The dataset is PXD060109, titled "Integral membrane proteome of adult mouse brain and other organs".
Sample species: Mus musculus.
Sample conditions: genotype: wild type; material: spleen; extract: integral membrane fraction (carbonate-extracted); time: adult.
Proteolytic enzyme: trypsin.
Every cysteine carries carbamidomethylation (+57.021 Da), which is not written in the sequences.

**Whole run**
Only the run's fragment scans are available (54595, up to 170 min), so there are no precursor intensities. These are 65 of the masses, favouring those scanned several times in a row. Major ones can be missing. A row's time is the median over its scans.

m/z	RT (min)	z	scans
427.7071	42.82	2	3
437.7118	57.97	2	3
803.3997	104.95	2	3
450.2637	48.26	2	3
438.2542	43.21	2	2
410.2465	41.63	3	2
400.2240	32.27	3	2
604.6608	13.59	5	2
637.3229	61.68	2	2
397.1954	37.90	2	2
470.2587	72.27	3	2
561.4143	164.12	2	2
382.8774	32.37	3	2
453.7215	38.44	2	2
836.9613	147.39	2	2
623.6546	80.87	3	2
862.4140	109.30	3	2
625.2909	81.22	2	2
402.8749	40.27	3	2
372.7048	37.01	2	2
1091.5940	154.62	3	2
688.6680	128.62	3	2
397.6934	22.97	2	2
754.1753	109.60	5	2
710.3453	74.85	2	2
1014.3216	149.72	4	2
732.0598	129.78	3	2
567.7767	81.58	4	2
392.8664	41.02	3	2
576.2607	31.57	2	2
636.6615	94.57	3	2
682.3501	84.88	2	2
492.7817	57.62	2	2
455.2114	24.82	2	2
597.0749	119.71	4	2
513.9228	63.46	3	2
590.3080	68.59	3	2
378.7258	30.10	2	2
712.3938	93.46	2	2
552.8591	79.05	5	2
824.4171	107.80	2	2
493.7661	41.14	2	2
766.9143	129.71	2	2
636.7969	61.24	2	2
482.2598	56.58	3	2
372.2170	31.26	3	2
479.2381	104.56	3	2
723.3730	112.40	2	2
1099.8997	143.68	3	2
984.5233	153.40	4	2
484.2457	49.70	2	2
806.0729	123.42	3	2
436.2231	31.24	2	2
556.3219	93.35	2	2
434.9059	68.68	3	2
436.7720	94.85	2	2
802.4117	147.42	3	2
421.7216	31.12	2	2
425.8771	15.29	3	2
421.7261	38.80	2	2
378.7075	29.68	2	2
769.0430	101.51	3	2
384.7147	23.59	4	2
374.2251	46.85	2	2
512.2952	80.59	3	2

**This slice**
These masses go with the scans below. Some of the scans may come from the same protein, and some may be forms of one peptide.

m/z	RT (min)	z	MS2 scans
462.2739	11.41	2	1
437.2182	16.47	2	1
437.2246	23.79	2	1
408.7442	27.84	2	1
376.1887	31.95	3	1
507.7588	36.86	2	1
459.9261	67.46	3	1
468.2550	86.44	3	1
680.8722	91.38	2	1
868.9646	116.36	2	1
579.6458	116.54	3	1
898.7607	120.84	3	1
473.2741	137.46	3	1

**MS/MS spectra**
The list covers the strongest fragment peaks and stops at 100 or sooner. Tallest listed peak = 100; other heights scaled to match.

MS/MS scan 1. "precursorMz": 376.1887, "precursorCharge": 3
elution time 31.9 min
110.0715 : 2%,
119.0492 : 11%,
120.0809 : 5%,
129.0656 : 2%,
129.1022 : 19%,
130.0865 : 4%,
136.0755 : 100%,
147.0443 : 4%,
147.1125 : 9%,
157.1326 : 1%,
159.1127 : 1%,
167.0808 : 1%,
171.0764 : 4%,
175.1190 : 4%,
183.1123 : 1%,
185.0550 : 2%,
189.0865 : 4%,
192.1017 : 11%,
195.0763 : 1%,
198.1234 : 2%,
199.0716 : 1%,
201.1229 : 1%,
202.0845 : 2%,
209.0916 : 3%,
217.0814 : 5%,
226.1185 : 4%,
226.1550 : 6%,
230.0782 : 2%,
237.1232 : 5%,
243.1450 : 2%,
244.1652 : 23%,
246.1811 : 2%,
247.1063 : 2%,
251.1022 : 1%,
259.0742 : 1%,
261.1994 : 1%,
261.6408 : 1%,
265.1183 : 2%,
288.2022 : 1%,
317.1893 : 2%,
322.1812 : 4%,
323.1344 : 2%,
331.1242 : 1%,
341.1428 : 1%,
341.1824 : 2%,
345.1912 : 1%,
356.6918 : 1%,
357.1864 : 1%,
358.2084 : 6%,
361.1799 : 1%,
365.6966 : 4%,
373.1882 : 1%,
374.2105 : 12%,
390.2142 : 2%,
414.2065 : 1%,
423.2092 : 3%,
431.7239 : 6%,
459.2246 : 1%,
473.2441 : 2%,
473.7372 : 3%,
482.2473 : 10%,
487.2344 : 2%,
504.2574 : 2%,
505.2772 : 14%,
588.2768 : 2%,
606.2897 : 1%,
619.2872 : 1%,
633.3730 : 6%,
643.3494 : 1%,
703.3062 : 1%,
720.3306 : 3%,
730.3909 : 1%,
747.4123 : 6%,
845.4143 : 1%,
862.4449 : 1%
Candidates:
1) YTDNKFNPK, probability 0.99
From: Ras-related protein Rab-27B (Rab27b, Q99P58)
Fragment annotation: 147.11 is y1+; 244.17 is y2+; 358.21 is y3+; 505.28 is y4+; 633.37 is y5+; 317.19 is y5++; 747.41 is y6+; 374.21 is y6++; 862.44 is y7+; 431.72 is y7++; 482.25 is y8++; 265.12 is b2+; 129.10 is y1-H2O+; 130.09 is y1-NH3+; 226.16 is y2-H2O+; 341.18 is y3-NH3+; 730.39 is y6-NH3+; 365.70 is y6-NH3++; 845.41 is y7-NH3+; 423.21 is y7-NH3++; 473.24 is y8-H2O++; 473.74 is y8-NH3++; 247.11 is b2-H2O+; 237.12 is a2+; 189.09 is internal TD-CO; 199.07 is internal TD-H2O; 217.08 is internal TD; 230.08 is internal DN; 243.15 is internal NK; 331.12 is internal TDN; 390.21 is internal NKF; 504.26 is internal NKFN; 120.08 is imm. F; 136.08 is imm. Y

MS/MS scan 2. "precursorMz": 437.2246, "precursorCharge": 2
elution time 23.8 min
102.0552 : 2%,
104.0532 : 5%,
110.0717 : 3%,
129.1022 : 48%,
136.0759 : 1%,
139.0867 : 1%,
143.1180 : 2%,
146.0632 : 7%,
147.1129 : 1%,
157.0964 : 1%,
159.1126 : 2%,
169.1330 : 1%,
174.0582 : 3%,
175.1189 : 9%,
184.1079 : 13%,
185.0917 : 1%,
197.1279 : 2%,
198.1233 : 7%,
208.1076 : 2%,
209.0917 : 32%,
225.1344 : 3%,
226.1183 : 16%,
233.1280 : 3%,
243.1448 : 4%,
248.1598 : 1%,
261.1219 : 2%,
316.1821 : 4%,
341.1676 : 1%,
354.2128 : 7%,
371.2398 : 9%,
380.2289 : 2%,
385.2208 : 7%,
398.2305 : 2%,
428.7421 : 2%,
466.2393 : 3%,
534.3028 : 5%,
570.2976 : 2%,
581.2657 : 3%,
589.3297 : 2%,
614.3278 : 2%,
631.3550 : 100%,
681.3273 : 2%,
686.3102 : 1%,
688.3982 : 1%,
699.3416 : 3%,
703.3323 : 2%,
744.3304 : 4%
Candidates: unknown

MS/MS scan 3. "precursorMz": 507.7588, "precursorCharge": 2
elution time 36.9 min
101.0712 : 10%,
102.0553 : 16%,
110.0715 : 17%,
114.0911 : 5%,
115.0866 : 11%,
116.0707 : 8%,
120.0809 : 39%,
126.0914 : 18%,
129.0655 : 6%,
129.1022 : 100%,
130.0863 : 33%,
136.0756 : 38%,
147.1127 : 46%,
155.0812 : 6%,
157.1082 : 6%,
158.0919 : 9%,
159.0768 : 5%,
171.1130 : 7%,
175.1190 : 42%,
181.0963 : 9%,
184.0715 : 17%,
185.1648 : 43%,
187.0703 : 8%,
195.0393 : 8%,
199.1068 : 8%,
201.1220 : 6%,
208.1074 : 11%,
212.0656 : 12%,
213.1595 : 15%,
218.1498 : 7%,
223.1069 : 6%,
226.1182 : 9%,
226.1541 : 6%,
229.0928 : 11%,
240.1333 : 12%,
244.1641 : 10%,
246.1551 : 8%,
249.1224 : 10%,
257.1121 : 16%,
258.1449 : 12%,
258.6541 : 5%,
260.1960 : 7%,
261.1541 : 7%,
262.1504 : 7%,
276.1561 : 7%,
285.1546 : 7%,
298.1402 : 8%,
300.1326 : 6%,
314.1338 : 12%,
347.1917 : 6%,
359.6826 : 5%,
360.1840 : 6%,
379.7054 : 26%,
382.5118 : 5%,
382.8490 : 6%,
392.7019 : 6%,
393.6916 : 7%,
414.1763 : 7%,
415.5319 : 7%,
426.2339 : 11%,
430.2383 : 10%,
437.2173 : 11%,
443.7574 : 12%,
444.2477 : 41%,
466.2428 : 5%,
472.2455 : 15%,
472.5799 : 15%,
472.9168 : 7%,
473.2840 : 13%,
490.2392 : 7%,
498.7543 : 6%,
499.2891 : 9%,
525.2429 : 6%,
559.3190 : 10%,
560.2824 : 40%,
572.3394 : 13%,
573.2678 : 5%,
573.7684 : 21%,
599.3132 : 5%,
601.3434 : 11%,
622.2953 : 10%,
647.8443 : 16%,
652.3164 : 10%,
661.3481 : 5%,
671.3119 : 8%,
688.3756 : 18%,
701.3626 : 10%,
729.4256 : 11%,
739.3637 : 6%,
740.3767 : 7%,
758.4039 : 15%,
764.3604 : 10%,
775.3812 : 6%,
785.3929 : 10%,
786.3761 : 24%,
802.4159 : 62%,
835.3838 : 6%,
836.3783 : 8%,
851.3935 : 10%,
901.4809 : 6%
Candidates:
1) (fo)-LDGEKPAEK, probability 0.90
From: Ras-related protein Rab-27B (Rab27b, Q99P58)
Fragment annotation: 147.11 is y1+; 276.16 is y2+; 347.19 is y3+; 444.25 is y4+; 572.34 is y5+; 758.40 is y7+; 379.71 is y7++; 437.22 is y8++; 257.11 is b2+; 314.13 is b3+; 739.36 is b7+; 129.10 is y1-H2O+; 130.09 is y1-NH3+; 258.14 is y2-H2O+; 426.23 is y4-H2O+; 114.09 is a1+; 498.75 is prec-H2O++; 298.14 is internal PAE; 102.06 is imm. E

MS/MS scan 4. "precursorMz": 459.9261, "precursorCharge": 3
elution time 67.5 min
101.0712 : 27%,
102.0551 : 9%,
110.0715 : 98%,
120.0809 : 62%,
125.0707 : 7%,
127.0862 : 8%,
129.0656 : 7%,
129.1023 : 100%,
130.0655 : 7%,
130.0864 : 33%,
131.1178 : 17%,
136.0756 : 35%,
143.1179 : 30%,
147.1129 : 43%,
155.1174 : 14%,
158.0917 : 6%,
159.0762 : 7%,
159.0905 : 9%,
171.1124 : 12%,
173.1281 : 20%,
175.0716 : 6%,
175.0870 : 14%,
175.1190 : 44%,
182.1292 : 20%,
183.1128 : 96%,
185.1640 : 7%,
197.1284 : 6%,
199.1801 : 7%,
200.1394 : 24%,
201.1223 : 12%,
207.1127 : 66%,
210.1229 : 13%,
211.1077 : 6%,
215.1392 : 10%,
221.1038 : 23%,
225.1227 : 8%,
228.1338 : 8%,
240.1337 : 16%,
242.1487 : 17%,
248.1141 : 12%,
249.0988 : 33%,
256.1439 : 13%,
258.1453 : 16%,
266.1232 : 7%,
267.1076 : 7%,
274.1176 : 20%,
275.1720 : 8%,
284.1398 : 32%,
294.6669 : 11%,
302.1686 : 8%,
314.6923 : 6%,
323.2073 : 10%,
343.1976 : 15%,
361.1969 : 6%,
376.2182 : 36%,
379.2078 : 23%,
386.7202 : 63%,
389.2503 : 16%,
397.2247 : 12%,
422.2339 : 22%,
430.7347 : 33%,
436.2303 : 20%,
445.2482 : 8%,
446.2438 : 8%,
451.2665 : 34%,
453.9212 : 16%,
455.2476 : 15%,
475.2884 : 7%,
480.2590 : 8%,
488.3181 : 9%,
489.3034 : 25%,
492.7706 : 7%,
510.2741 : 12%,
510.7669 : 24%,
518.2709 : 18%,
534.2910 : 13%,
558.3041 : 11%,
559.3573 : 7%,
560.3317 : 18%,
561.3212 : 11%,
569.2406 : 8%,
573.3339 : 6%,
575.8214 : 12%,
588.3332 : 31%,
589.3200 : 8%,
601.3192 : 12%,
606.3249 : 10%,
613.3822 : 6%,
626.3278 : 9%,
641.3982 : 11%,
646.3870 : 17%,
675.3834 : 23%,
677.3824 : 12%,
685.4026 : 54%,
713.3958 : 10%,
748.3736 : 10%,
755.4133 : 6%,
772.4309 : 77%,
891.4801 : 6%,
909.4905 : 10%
Candidates:
1) QVLQHPWITQK, probability 0.99
From: Ribosomal protein S6 kinase alpha-1 (Rps6ka1, P18653)
Fragment annotation: 147.11 is y1+; 275.17 is y2+; 376.22 is y3+; 489.30 is y4+; 675.38 is y5+; 772.43 is y6+; 386.72 is y6++; 909.49 is y7+; 455.25 is y7++; 575.82 is y9++; 228.13 is b2+; 606.32 is b5+; 129.10 is y1-H2O+; 130.09 is y1-NH3+; 258.15 is y2-NH3+; 755.41 is y6-NH3+; 891.48 is y7-H2O+; 446.24 is y7-H2O++; 510.27 is y8-H2O++; 510.77 is y8-NH3++; 210.12 is b2-H2O+; 211.11 is b2-NH3+; 323.21 is b3-H2O+; 451.27 is b4-H2O+; 588.33 is b5-H2O+; 294.67 is b5-H2O++; 343.20 is b6-H2O++; 436.23 is b7-H2O++; 492.77 is b8-H2O++; 101.07 is a1+; 200.14 is a2+; 453.92 is prec-H2O+++; 379.21 is internal LQH; 397.22 is internal PWI; 626.33 is internal PWITQ; 110.07 is imm. H; 159.09 is imm. W

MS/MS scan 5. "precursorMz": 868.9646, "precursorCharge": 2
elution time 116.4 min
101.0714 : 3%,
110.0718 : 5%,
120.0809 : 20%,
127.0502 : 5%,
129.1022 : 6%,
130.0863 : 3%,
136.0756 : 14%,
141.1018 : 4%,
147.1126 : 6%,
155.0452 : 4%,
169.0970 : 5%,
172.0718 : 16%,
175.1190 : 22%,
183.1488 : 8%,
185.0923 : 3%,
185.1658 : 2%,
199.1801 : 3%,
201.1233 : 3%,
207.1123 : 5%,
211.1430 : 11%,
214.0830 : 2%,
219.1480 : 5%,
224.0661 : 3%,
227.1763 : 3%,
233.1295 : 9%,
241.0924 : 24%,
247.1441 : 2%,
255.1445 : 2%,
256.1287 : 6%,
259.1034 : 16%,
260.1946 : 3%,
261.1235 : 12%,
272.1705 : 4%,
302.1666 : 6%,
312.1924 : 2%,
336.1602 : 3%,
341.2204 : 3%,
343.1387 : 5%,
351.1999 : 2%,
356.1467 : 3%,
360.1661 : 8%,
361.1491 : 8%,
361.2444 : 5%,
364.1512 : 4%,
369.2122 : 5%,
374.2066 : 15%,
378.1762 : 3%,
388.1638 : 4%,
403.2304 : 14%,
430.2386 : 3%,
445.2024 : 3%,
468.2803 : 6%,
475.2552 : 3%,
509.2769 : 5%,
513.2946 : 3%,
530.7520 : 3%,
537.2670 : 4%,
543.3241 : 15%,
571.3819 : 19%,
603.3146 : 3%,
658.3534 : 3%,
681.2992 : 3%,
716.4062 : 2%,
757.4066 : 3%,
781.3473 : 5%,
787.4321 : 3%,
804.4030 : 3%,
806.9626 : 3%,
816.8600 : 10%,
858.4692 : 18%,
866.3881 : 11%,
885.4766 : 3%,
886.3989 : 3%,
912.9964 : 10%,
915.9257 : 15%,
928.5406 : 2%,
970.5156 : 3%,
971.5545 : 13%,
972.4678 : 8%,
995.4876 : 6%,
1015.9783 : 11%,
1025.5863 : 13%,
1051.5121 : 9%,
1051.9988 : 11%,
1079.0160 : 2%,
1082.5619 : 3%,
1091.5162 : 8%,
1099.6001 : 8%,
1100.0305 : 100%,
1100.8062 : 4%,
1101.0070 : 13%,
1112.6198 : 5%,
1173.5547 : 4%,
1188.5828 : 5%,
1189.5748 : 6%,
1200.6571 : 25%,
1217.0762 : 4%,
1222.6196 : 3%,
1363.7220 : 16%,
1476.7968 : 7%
Candidates:
1) YPLYTQITVDIGTPR, probability 0.99
From: Beta-1,4-galactosyltransferase 1 (B4galt1, P15535)
Fragment annotation: 175.12 is y1+; 272.17 is y2+; 430.24 is y4+; 543.32 is y5+; 658.35 is y6+; 757.41 is y7+; 858.47 is y8+; 971.55 is y9+; 1099.60 is y10+; 1200.66 is y11+; 1363.72 is y12+; 1476.80 is y13+; 787.43 is y14++; 261.12 is b2+; 374.21 is b3+; 537.27 is b4+; 255.14 is y2-NH3+; 233.13 is a2+; 509.28 is a4+; 256.13 is internal GTP; 369.21 is internal IGTP; 475.26 is internal PLYT; 603.31 is internal PLYTQ; 101.07 is imm. Q; 136.08 is imm. Y
Apparently also in the isolation window: VFSEVELVSNNM(ox)QSPEEVPITLK [z=3] - 147.11 is y1+; 247.14 is b2+; 260.19 is y2+; 361.24 is y3+; 571.38 is y5+; 1025.59 is y9+; 1112.62 is y10+

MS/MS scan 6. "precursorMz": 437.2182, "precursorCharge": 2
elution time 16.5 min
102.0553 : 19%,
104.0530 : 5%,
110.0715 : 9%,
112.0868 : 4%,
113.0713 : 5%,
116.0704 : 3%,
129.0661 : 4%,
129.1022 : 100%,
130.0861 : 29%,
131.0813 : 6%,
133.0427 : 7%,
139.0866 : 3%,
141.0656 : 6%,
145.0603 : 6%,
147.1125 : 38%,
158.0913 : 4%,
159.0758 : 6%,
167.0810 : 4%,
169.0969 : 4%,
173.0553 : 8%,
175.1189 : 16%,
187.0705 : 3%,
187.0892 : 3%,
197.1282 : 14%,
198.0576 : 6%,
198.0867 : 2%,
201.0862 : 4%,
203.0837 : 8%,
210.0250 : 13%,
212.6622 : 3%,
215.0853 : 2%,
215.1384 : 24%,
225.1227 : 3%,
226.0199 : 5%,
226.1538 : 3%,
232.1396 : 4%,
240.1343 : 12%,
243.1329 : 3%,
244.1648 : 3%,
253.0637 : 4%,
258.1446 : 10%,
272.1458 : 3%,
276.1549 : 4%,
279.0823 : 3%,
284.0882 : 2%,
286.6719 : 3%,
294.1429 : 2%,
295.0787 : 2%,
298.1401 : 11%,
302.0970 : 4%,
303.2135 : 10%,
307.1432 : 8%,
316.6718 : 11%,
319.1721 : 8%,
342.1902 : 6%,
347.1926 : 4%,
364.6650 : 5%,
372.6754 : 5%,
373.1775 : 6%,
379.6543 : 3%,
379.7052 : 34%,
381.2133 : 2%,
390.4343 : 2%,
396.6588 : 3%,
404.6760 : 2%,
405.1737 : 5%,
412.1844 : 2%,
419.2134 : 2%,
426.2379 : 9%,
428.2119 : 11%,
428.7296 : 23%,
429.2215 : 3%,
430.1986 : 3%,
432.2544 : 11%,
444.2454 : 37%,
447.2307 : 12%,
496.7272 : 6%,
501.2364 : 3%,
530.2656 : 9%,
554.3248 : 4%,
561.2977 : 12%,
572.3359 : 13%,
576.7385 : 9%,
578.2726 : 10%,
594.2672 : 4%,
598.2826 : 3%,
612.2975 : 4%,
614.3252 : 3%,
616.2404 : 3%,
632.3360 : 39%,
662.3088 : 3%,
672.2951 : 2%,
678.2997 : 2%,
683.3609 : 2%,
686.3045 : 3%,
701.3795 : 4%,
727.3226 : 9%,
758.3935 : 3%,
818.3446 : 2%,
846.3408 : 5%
Relative to scan 3, the neutral mass is about 141.08 Da lighter. The peaks in common include that scan's y1+, y2+, y3+, y4+, y5+, y7+ and y7++. Moved by the same mass: scan 3's b3+ to 173.06 (b2+ here), b7+ to 598.28 (b6+ here).
Candidates:
1) DGEKPAEK, probability 0.99
From: Ras-related protein Rab-27B (Rab27b, Q99P58)
Fragment annotation: 147.11 is y1+; 276.15 is y2+; 347.19 is y3+; 444.25 is y4+; 572.34 is y5+; 286.67 is y5++; 701.38 is y6+; 758.39 is y7+; 379.71 is y7++; 173.06 is b2+; 302.10 is b3+; 430.20 is b4+; 598.28 is b6+; 727.32 is b7+; 129.10 is y1-H2O+; 130.09 is y1-NH3+; 258.14 is y2-H2O+; 426.24 is y4-H2O+; 554.32 is y5-H2O+; 683.36 is y6-H2O+; 342.19 is y6-H2O++; 284.09 is b3-H2O+; 412.18 is b4-H2O+; 145.06 is a2+; 428.21 is prec-H2O++; 298.14 is internal PAE; 102.06 is imm. E

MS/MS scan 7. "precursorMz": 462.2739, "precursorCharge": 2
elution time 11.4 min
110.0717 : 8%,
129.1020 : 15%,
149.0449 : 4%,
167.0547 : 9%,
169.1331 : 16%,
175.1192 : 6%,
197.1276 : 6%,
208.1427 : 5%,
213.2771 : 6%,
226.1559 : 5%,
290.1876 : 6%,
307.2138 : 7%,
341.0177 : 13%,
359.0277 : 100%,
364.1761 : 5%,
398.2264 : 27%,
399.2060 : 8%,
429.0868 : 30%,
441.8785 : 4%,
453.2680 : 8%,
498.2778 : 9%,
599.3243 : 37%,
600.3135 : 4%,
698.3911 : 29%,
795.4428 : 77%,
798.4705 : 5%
Candidates:
1) KPVTVHSR, probability 0.99
From: Large ribosomal subunit protein eL19 (Rpl19, P84099)
Fragment annotation: 175.12 is y1+; 399.21 is y3+; 498.28 is y4+; 599.32 is y5+; 698.39 is y6+; 795.44 is y7+; 398.23 is y7++; 226.16 is b2+; 208.14 is b2-H2O+; 307.21 is b3-H2O+; 453.27 is prec-H2O++; 169.13 is internal PV-CO; 197.13 is internal PV; 110.07 is imm. H

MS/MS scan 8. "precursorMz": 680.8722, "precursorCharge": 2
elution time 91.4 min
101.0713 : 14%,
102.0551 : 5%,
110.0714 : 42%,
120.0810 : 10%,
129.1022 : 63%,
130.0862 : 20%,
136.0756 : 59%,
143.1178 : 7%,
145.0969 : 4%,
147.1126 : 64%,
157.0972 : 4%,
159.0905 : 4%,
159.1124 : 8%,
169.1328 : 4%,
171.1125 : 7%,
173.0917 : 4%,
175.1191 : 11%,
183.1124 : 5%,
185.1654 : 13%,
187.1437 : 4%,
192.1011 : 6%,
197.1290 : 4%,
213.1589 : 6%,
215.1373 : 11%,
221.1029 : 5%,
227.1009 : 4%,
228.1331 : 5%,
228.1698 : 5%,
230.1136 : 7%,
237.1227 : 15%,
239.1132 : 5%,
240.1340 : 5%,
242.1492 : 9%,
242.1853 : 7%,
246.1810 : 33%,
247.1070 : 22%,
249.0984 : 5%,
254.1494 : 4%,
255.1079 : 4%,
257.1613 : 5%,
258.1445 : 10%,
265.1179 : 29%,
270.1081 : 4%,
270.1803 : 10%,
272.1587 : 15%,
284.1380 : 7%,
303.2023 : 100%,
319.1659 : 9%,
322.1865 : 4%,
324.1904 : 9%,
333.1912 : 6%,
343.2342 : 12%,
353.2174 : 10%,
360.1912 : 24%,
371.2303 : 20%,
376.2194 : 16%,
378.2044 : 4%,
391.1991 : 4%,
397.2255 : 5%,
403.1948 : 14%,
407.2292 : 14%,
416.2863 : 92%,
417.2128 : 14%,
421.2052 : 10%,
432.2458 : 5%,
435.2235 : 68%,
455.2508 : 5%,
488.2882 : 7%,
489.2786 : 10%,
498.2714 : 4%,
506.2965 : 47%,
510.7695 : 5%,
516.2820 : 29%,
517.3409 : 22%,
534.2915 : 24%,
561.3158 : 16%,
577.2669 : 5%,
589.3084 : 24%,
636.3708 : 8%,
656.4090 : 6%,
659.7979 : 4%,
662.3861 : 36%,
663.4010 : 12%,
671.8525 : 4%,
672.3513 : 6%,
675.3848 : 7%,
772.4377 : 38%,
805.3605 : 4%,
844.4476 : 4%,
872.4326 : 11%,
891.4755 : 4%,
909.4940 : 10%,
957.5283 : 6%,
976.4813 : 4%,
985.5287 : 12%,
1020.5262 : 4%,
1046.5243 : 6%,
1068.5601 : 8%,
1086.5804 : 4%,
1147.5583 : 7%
Relative to scan 4, the neutral mass is about 17.03 Da lighter. Recurring here: scan 4's y1+, y3+, y5+, y6+, y7+ and y7++. Shifted by that mass: that scan's b5+ to 589.31.
Candidates:
1) (pyro)-QVLQHPWITQK, probability 0.99
From: Ribosomal protein S6 kinase alpha-1 (Rps6ka1, P18653)
Fragment annotation: 147.11 is y1+; 376.22 is y3+; 675.38 is y5+; 772.44 is y6+; 909.49 is y7+; 455.25 is y7++; 324.19 is b3+; 589.31 is b5+; 872.43 is b7+; 985.53 is b8+; 1086.58 is b9+; 129.10 is y1-H2O+; 130.09 is y1-NH3+; 257.16 is y2-H2O+; 258.14 is y2-NH3+; 378.20 is y6-NH3++; 891.48 is y7-H2O+; 1020.53 is y8-NH3+; 510.77 is y8-NH3++; 435.22 is b4-NH3+; 1068.56 is b9-H2O+; 183.11 is a2+; 561.32 is a5+; 844.45 is a7+; 957.53 is a8+; 672.35 is prec-NH3++; 397.23 is internal PWI; 498.27 is internal PWIT; 101.07 is imm. Q; 110.07 is imm. H; 159.09 is imm. W

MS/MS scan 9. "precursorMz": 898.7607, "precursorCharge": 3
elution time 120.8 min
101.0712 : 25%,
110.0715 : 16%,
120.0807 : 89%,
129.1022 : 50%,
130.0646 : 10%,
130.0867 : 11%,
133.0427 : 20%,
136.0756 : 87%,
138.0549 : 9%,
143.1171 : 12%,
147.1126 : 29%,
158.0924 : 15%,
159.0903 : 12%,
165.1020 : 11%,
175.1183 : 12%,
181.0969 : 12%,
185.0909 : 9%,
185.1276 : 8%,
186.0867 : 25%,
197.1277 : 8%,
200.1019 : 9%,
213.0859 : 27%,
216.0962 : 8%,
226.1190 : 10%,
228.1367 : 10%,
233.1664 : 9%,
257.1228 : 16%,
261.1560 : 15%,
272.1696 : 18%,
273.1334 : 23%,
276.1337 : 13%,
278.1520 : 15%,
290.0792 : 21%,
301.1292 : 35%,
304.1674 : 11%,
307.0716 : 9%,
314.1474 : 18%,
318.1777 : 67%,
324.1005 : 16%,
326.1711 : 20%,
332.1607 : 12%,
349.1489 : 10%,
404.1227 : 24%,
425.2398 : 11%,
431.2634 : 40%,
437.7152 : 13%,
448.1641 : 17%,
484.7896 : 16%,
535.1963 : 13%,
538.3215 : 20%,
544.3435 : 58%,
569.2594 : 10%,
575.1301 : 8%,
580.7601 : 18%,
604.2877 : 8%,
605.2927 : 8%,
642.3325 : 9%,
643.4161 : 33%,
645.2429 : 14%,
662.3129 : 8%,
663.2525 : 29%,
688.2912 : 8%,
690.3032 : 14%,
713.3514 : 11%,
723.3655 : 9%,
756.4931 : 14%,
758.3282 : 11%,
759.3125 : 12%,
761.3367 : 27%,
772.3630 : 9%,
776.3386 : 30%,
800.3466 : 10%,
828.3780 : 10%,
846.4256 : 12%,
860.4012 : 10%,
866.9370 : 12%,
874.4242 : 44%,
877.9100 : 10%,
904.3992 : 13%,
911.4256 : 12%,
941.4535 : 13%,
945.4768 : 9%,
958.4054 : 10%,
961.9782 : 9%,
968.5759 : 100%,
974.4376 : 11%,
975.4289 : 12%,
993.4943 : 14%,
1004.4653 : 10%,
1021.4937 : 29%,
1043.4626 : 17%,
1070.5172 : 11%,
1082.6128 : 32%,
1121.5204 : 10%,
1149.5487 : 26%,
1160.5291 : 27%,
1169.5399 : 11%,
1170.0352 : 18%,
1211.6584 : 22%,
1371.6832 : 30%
Candidates:
1) NWM(ox)SQLQANAYCENPDIVLIGNK, probability 0.99
From: Ras-related protein Rab-27B (Rab27b, Q99P58)
Fragment annotation: 147.11 is y1+; 261.16 is y2+; 318.18 is y3+; 431.26 is y4+; 544.34 is y5+; 643.42 is y6+; 756.49 is y7+; 968.58 is y9+; 484.79 is y9++; 1082.61 is y10+; 1211.66 is y11+; 1371.68 is y12+; 301.13 is b2+; 448.16 is b3+; 535.20 is b4+; 663.25 is b5+; 776.34 is b6+; 904.40 is b7+; 975.43 is b8+; 1160.53 is b10+; 129.10 is y1-H2O+; 130.09 is y1-NH3+; 645.24 is b5-H2O+; 758.33 is b6-H2O+; 759.31 is b6-NH3+; 958.41 is b8-NH3+; 273.13 is a2+; 158.09 is internal AN-CO; 185.09 is internal PD-CO; 186.09 is internal AN; 200.10 is internal QA; 213.09 is internal PD; 216.10 is internal SQ; 257.12 is internal ANA; 290.08 is internal CE; 314.15 is internal QAN; 324.10 is internal YC; 326.17 is internal PDI; 349.15 is internal NAY; 404.12 is internal CEN; 425.24 is internal PDIV; 538.32 is internal PDIVL; 101.07 is imm. Q; 133.04 is imm. C(cam); 136.08 is imm. Y; 159.09 is imm. W

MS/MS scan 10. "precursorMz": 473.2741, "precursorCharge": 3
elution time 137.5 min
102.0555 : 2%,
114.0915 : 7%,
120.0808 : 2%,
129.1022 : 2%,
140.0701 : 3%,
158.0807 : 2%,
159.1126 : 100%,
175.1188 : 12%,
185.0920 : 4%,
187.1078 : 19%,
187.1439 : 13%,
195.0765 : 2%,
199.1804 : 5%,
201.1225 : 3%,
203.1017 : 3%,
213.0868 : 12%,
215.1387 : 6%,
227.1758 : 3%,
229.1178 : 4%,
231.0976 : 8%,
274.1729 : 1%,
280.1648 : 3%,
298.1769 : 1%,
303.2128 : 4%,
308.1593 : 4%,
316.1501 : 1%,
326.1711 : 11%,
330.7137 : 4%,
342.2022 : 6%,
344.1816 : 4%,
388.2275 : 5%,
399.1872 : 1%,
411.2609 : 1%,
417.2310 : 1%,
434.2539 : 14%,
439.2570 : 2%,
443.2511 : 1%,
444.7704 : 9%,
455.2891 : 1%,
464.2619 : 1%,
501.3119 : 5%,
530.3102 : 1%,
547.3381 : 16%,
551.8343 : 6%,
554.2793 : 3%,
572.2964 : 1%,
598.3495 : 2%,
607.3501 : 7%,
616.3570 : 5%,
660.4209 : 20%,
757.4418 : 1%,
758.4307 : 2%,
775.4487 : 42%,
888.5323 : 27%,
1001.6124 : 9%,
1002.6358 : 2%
Candidates:
1) SVETLLDLIMKR, probability 0.99
From: Ras-related protein Rab-27B (Rab27b, Q99P58)
Fragment annotation: 175.12 is y1+; 303.21 is y2+; 434.25 is y3+; 547.34 is y4+; 274.17 is y4++; 660.42 is y5+; 330.71 is y5++; 775.45 is y6+; 388.23 is y6++; 888.53 is y7+; 444.77 is y7++; 1001.61 is y8+; 501.31 is y8++; 551.83 is y9++; 616.36 is y10++; 187.11 is b2+; 316.15 is b3+; 417.23 is y3-NH3+; 530.31 is y4-NH3+; 757.44 is y6-H2O+; 607.35 is y10-H2O++; 399.19 is b4-H2O+; 159.11 is a2+; 187.14 is internal TL-CO; 199.18 is internal LL-CO; 201.12 is internal VE-CO; 203.10 is internal ET-CO; 213.09 is internal ET-H2O; 215.14 is internal TL; 227.18 is internal LL; 229.12 is internal VE; 231.10 is internal ET; 326.17 is internal ETL-H2O; 342.20 is internal LLD; 344.18 is internal ETL; 443.25 is internal VETL; 455.29 is internal LLDL; 102.06 is imm. E

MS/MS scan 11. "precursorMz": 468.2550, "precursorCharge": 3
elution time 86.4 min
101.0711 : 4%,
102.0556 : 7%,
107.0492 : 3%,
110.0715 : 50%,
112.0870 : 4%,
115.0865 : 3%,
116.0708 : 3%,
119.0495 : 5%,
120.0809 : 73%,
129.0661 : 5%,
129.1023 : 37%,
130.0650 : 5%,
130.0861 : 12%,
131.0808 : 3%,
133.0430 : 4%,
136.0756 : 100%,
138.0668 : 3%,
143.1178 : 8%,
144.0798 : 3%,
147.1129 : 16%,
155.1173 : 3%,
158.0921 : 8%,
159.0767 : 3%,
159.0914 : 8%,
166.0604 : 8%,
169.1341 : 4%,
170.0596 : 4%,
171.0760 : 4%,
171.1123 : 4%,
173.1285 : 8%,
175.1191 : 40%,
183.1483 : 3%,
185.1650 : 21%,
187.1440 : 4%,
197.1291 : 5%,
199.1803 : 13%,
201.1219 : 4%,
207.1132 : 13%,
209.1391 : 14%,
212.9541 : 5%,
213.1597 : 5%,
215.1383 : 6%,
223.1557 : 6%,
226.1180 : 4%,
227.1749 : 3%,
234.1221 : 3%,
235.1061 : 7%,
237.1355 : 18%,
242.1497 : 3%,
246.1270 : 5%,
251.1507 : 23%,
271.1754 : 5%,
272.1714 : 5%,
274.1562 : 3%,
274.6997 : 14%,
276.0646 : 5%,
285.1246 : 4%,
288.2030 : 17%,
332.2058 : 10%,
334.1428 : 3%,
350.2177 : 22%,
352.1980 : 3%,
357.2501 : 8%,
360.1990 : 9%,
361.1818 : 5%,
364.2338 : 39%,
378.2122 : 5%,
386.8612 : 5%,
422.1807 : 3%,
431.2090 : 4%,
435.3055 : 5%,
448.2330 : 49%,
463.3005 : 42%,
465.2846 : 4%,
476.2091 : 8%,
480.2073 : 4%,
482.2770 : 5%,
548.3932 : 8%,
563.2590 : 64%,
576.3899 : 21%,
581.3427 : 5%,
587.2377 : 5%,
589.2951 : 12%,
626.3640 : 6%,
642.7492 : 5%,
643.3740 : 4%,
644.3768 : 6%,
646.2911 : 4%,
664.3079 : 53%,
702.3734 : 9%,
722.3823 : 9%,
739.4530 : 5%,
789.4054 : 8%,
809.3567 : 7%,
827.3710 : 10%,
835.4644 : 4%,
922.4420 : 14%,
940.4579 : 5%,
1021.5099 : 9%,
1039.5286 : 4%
Candidates:
1) ILHVLYTDCIR, probability 0.99
From: SID1 transmembrane family member 2 (Sidt2, Q8CIF6)
Fragment annotation: 175.12 is y1+; 288.20 is y2+; 448.23 is y3+; 563.26 is y4+; 664.31 is y5+; 827.37 is y6+; 940.46 is y7+; 1039.53 is y8+; 227.17 is b2+; 364.23 is b3+; 463.30 is b4+; 576.39 is b5+; 739.45 is b6+; 158.09 is y1-NH3+; 271.18 is y2-NH3+; 431.21 is y3-NH3+; 646.29 is y5-H2O+; 809.36 is y6-H2O+; 922.44 is y7-H2O+; 1021.51 is y8-H2O+; 199.18 is a2+; 435.31 is a4+; 548.39 is a5+; 185.17 is internal VL-CO; 209.14 is internal HV-CO; 213.16 is internal VL; 223.16 is internal LH-CO; 237.14 is internal HV; 251.15 is internal LH; 276.06 is internal DC; 350.22 is internal LHV; 110.07 is imm. H; 112.09 is imm. R-NH3; 133.04 is imm. C(cam); 136.08 is imm. Y
Apparently also in the isolation window: FSILDADR [z=2] - 235.11 is b2+; 361.18 is y3+; 476.21 is y4+; 589.30 is y5+; 702.37 is y6+; 789.41 is y7+

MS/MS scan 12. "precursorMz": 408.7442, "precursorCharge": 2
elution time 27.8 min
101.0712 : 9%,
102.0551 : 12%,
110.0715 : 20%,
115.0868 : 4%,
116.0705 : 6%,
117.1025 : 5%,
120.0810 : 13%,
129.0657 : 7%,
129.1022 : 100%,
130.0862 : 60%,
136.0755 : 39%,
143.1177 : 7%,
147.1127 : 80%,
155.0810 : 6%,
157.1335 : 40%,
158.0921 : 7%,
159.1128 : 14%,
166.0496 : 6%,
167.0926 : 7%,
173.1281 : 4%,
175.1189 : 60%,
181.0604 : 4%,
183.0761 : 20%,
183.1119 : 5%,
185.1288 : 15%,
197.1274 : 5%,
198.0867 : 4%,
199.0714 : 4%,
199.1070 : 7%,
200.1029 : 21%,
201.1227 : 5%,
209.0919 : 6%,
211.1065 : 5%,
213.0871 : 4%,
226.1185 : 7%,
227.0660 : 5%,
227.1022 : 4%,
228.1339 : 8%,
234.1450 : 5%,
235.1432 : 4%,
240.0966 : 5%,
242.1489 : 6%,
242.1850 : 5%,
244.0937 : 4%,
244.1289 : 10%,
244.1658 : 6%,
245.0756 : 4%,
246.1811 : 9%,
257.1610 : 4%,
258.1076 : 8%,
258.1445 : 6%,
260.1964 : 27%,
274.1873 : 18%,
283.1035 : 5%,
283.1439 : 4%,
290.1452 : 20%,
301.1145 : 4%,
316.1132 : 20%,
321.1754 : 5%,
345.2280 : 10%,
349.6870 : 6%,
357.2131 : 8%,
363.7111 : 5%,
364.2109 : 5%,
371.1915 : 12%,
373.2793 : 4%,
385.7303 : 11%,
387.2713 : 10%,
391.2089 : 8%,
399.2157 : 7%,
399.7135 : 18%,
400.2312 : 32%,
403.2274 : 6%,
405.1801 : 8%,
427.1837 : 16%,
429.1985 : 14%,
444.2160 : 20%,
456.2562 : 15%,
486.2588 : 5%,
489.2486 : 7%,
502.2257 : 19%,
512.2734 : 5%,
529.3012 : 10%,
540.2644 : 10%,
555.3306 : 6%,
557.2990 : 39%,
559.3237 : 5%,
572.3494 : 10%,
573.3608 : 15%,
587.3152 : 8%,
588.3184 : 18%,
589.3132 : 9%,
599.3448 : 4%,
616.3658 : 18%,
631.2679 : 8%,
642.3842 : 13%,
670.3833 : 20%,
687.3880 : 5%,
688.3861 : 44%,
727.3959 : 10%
Candidates:
1) KDEAILK, probability 0.98
From: Ribosomal protein S6 kinase alpha-1 (Rps6ka1, P18653)
Fragment annotation: 147.11 is y1+; 260.20 is y2+; 373.28 is y3+; 573.36 is y5+; 688.39 is y6+; 244.13 is b2+; 670.38 is b6+; 129.10 is y1-H2O+; 130.09 is y1-NH3+; 242.19 is y2-H2O+; 226.12 is b2-H2O+; 227.10 is b2-NH3+; 427.18 is b4-NH3+; 540.26 is b5-NH3+; 642.38 is a6+; 400.23 is prec-NH3++; 316.11 is internal DEA; 429.20 is internal DEAI; 102.06 is imm. E

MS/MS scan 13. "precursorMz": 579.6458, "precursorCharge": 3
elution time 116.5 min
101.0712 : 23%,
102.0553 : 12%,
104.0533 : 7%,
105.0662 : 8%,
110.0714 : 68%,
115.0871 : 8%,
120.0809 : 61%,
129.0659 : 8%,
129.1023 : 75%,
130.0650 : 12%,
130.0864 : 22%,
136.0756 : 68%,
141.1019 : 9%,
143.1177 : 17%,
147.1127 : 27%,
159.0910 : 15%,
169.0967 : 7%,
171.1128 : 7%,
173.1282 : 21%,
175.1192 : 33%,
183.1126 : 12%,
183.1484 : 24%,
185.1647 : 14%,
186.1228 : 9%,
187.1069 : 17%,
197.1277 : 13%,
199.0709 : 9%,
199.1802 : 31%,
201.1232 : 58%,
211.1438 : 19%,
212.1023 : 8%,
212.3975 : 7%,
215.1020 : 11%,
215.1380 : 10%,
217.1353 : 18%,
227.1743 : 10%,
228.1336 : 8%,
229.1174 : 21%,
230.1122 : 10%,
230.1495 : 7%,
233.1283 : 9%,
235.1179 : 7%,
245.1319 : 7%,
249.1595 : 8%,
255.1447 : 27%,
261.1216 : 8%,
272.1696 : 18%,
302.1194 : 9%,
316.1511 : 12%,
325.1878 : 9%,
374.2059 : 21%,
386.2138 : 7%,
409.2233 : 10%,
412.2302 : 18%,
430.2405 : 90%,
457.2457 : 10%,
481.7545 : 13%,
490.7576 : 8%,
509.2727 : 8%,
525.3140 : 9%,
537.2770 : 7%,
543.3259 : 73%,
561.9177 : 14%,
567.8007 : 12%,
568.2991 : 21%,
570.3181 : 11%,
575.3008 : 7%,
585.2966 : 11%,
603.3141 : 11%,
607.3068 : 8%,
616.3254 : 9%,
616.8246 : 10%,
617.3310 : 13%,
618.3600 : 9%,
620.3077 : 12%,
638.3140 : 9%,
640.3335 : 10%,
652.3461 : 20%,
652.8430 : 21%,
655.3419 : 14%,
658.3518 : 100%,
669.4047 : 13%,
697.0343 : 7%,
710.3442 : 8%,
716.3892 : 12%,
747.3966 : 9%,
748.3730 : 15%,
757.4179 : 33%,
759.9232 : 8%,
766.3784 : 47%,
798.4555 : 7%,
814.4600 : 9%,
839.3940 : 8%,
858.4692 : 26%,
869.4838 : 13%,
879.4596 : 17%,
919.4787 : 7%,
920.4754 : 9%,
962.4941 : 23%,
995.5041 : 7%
Same neutral mass as scan 5, in a different charge state and at about the same time. The peaks in common include that scan's b4+, y1+, y2+, y4+, y5+, y6+, y7+ and y8+.
Candidates:
1) YPLYTQITVDIGTPR, probability 0.98
From: Beta-1,4-galactosyltransferase 1 (B4galt1, P15535)
Fragment annotation: 175.12 is y1+; 272.17 is y2+; 430.24 is y4+; 543.33 is y5+; 658.35 is y6+; 757.42 is y7+; 858.47 is y8+; 261.12 is b2+; 374.21 is b3+; 537.28 is b4+; 638.31 is b5+; 766.38 is b6+; 879.46 is b7+; 255.14 is y2-NH3+; 412.23 is y4-H2O+; 525.31 is y5-H2O+; 640.33 is y6-H2O+; 620.31 is b5-H2O+; 748.37 is b6-H2O+; 962.49 is b8-H2O+; 233.13 is a2+; 509.27 is a4+; 316.15 is internal TVD; 603.31 is internal PLYTQ; 101.07 is imm. Q; 136.08 is imm. Y
Apparently also in the isolation window: RLEGELVAHEPAVQNVLDTAESLRDK [z=5] - 147.11 is y1+; 585.30 is b5+; 618.36 is y5+; 747.40 is y6+; 919.48 is y8+

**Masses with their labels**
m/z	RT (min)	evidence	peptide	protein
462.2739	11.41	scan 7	KPVTVHSR	Rpl19
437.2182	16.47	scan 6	DGEKPAEK	Rab27b
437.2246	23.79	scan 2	no label	-
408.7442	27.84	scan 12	KDEAILK	Rps6ka1
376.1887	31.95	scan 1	YTDNKFNPK	Rab27b
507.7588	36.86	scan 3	(fo)-LDGEKPAEK	Rab27b
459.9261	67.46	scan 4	QVLQHPWITQK	Rps6ka1
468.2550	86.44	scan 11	ILHVLYTDCIR	Sidt2
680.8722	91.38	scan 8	(pyro)-QVLQHPWITQK	Rps6ka1
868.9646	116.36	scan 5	YPLYTQITVDIGTPR	B4galt1
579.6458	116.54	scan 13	YPLYTQITVDIGTPR	B4galt1
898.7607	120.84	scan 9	NWM(ox)SQLQANAYCENPDIVLIGNK	Rab27b
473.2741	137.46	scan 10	SVETLLDLIMKR	Rab27b

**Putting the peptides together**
- Scans 1, 3, 6, 9 and 10: 5 peptides of Ras-related protein Rab-27B (Rab27b, Q99P58). These scans cover residues 29-37, 112-134, 173-184 and 206-214 of its 218 residues.
- Scans 4, 8 and 12: 2 peptides of Ribosomal protein S6 kinase alpha-1 (Rps6ka1, P18653). These scans cover residues 36-42 and 657-667 of its 724 residues.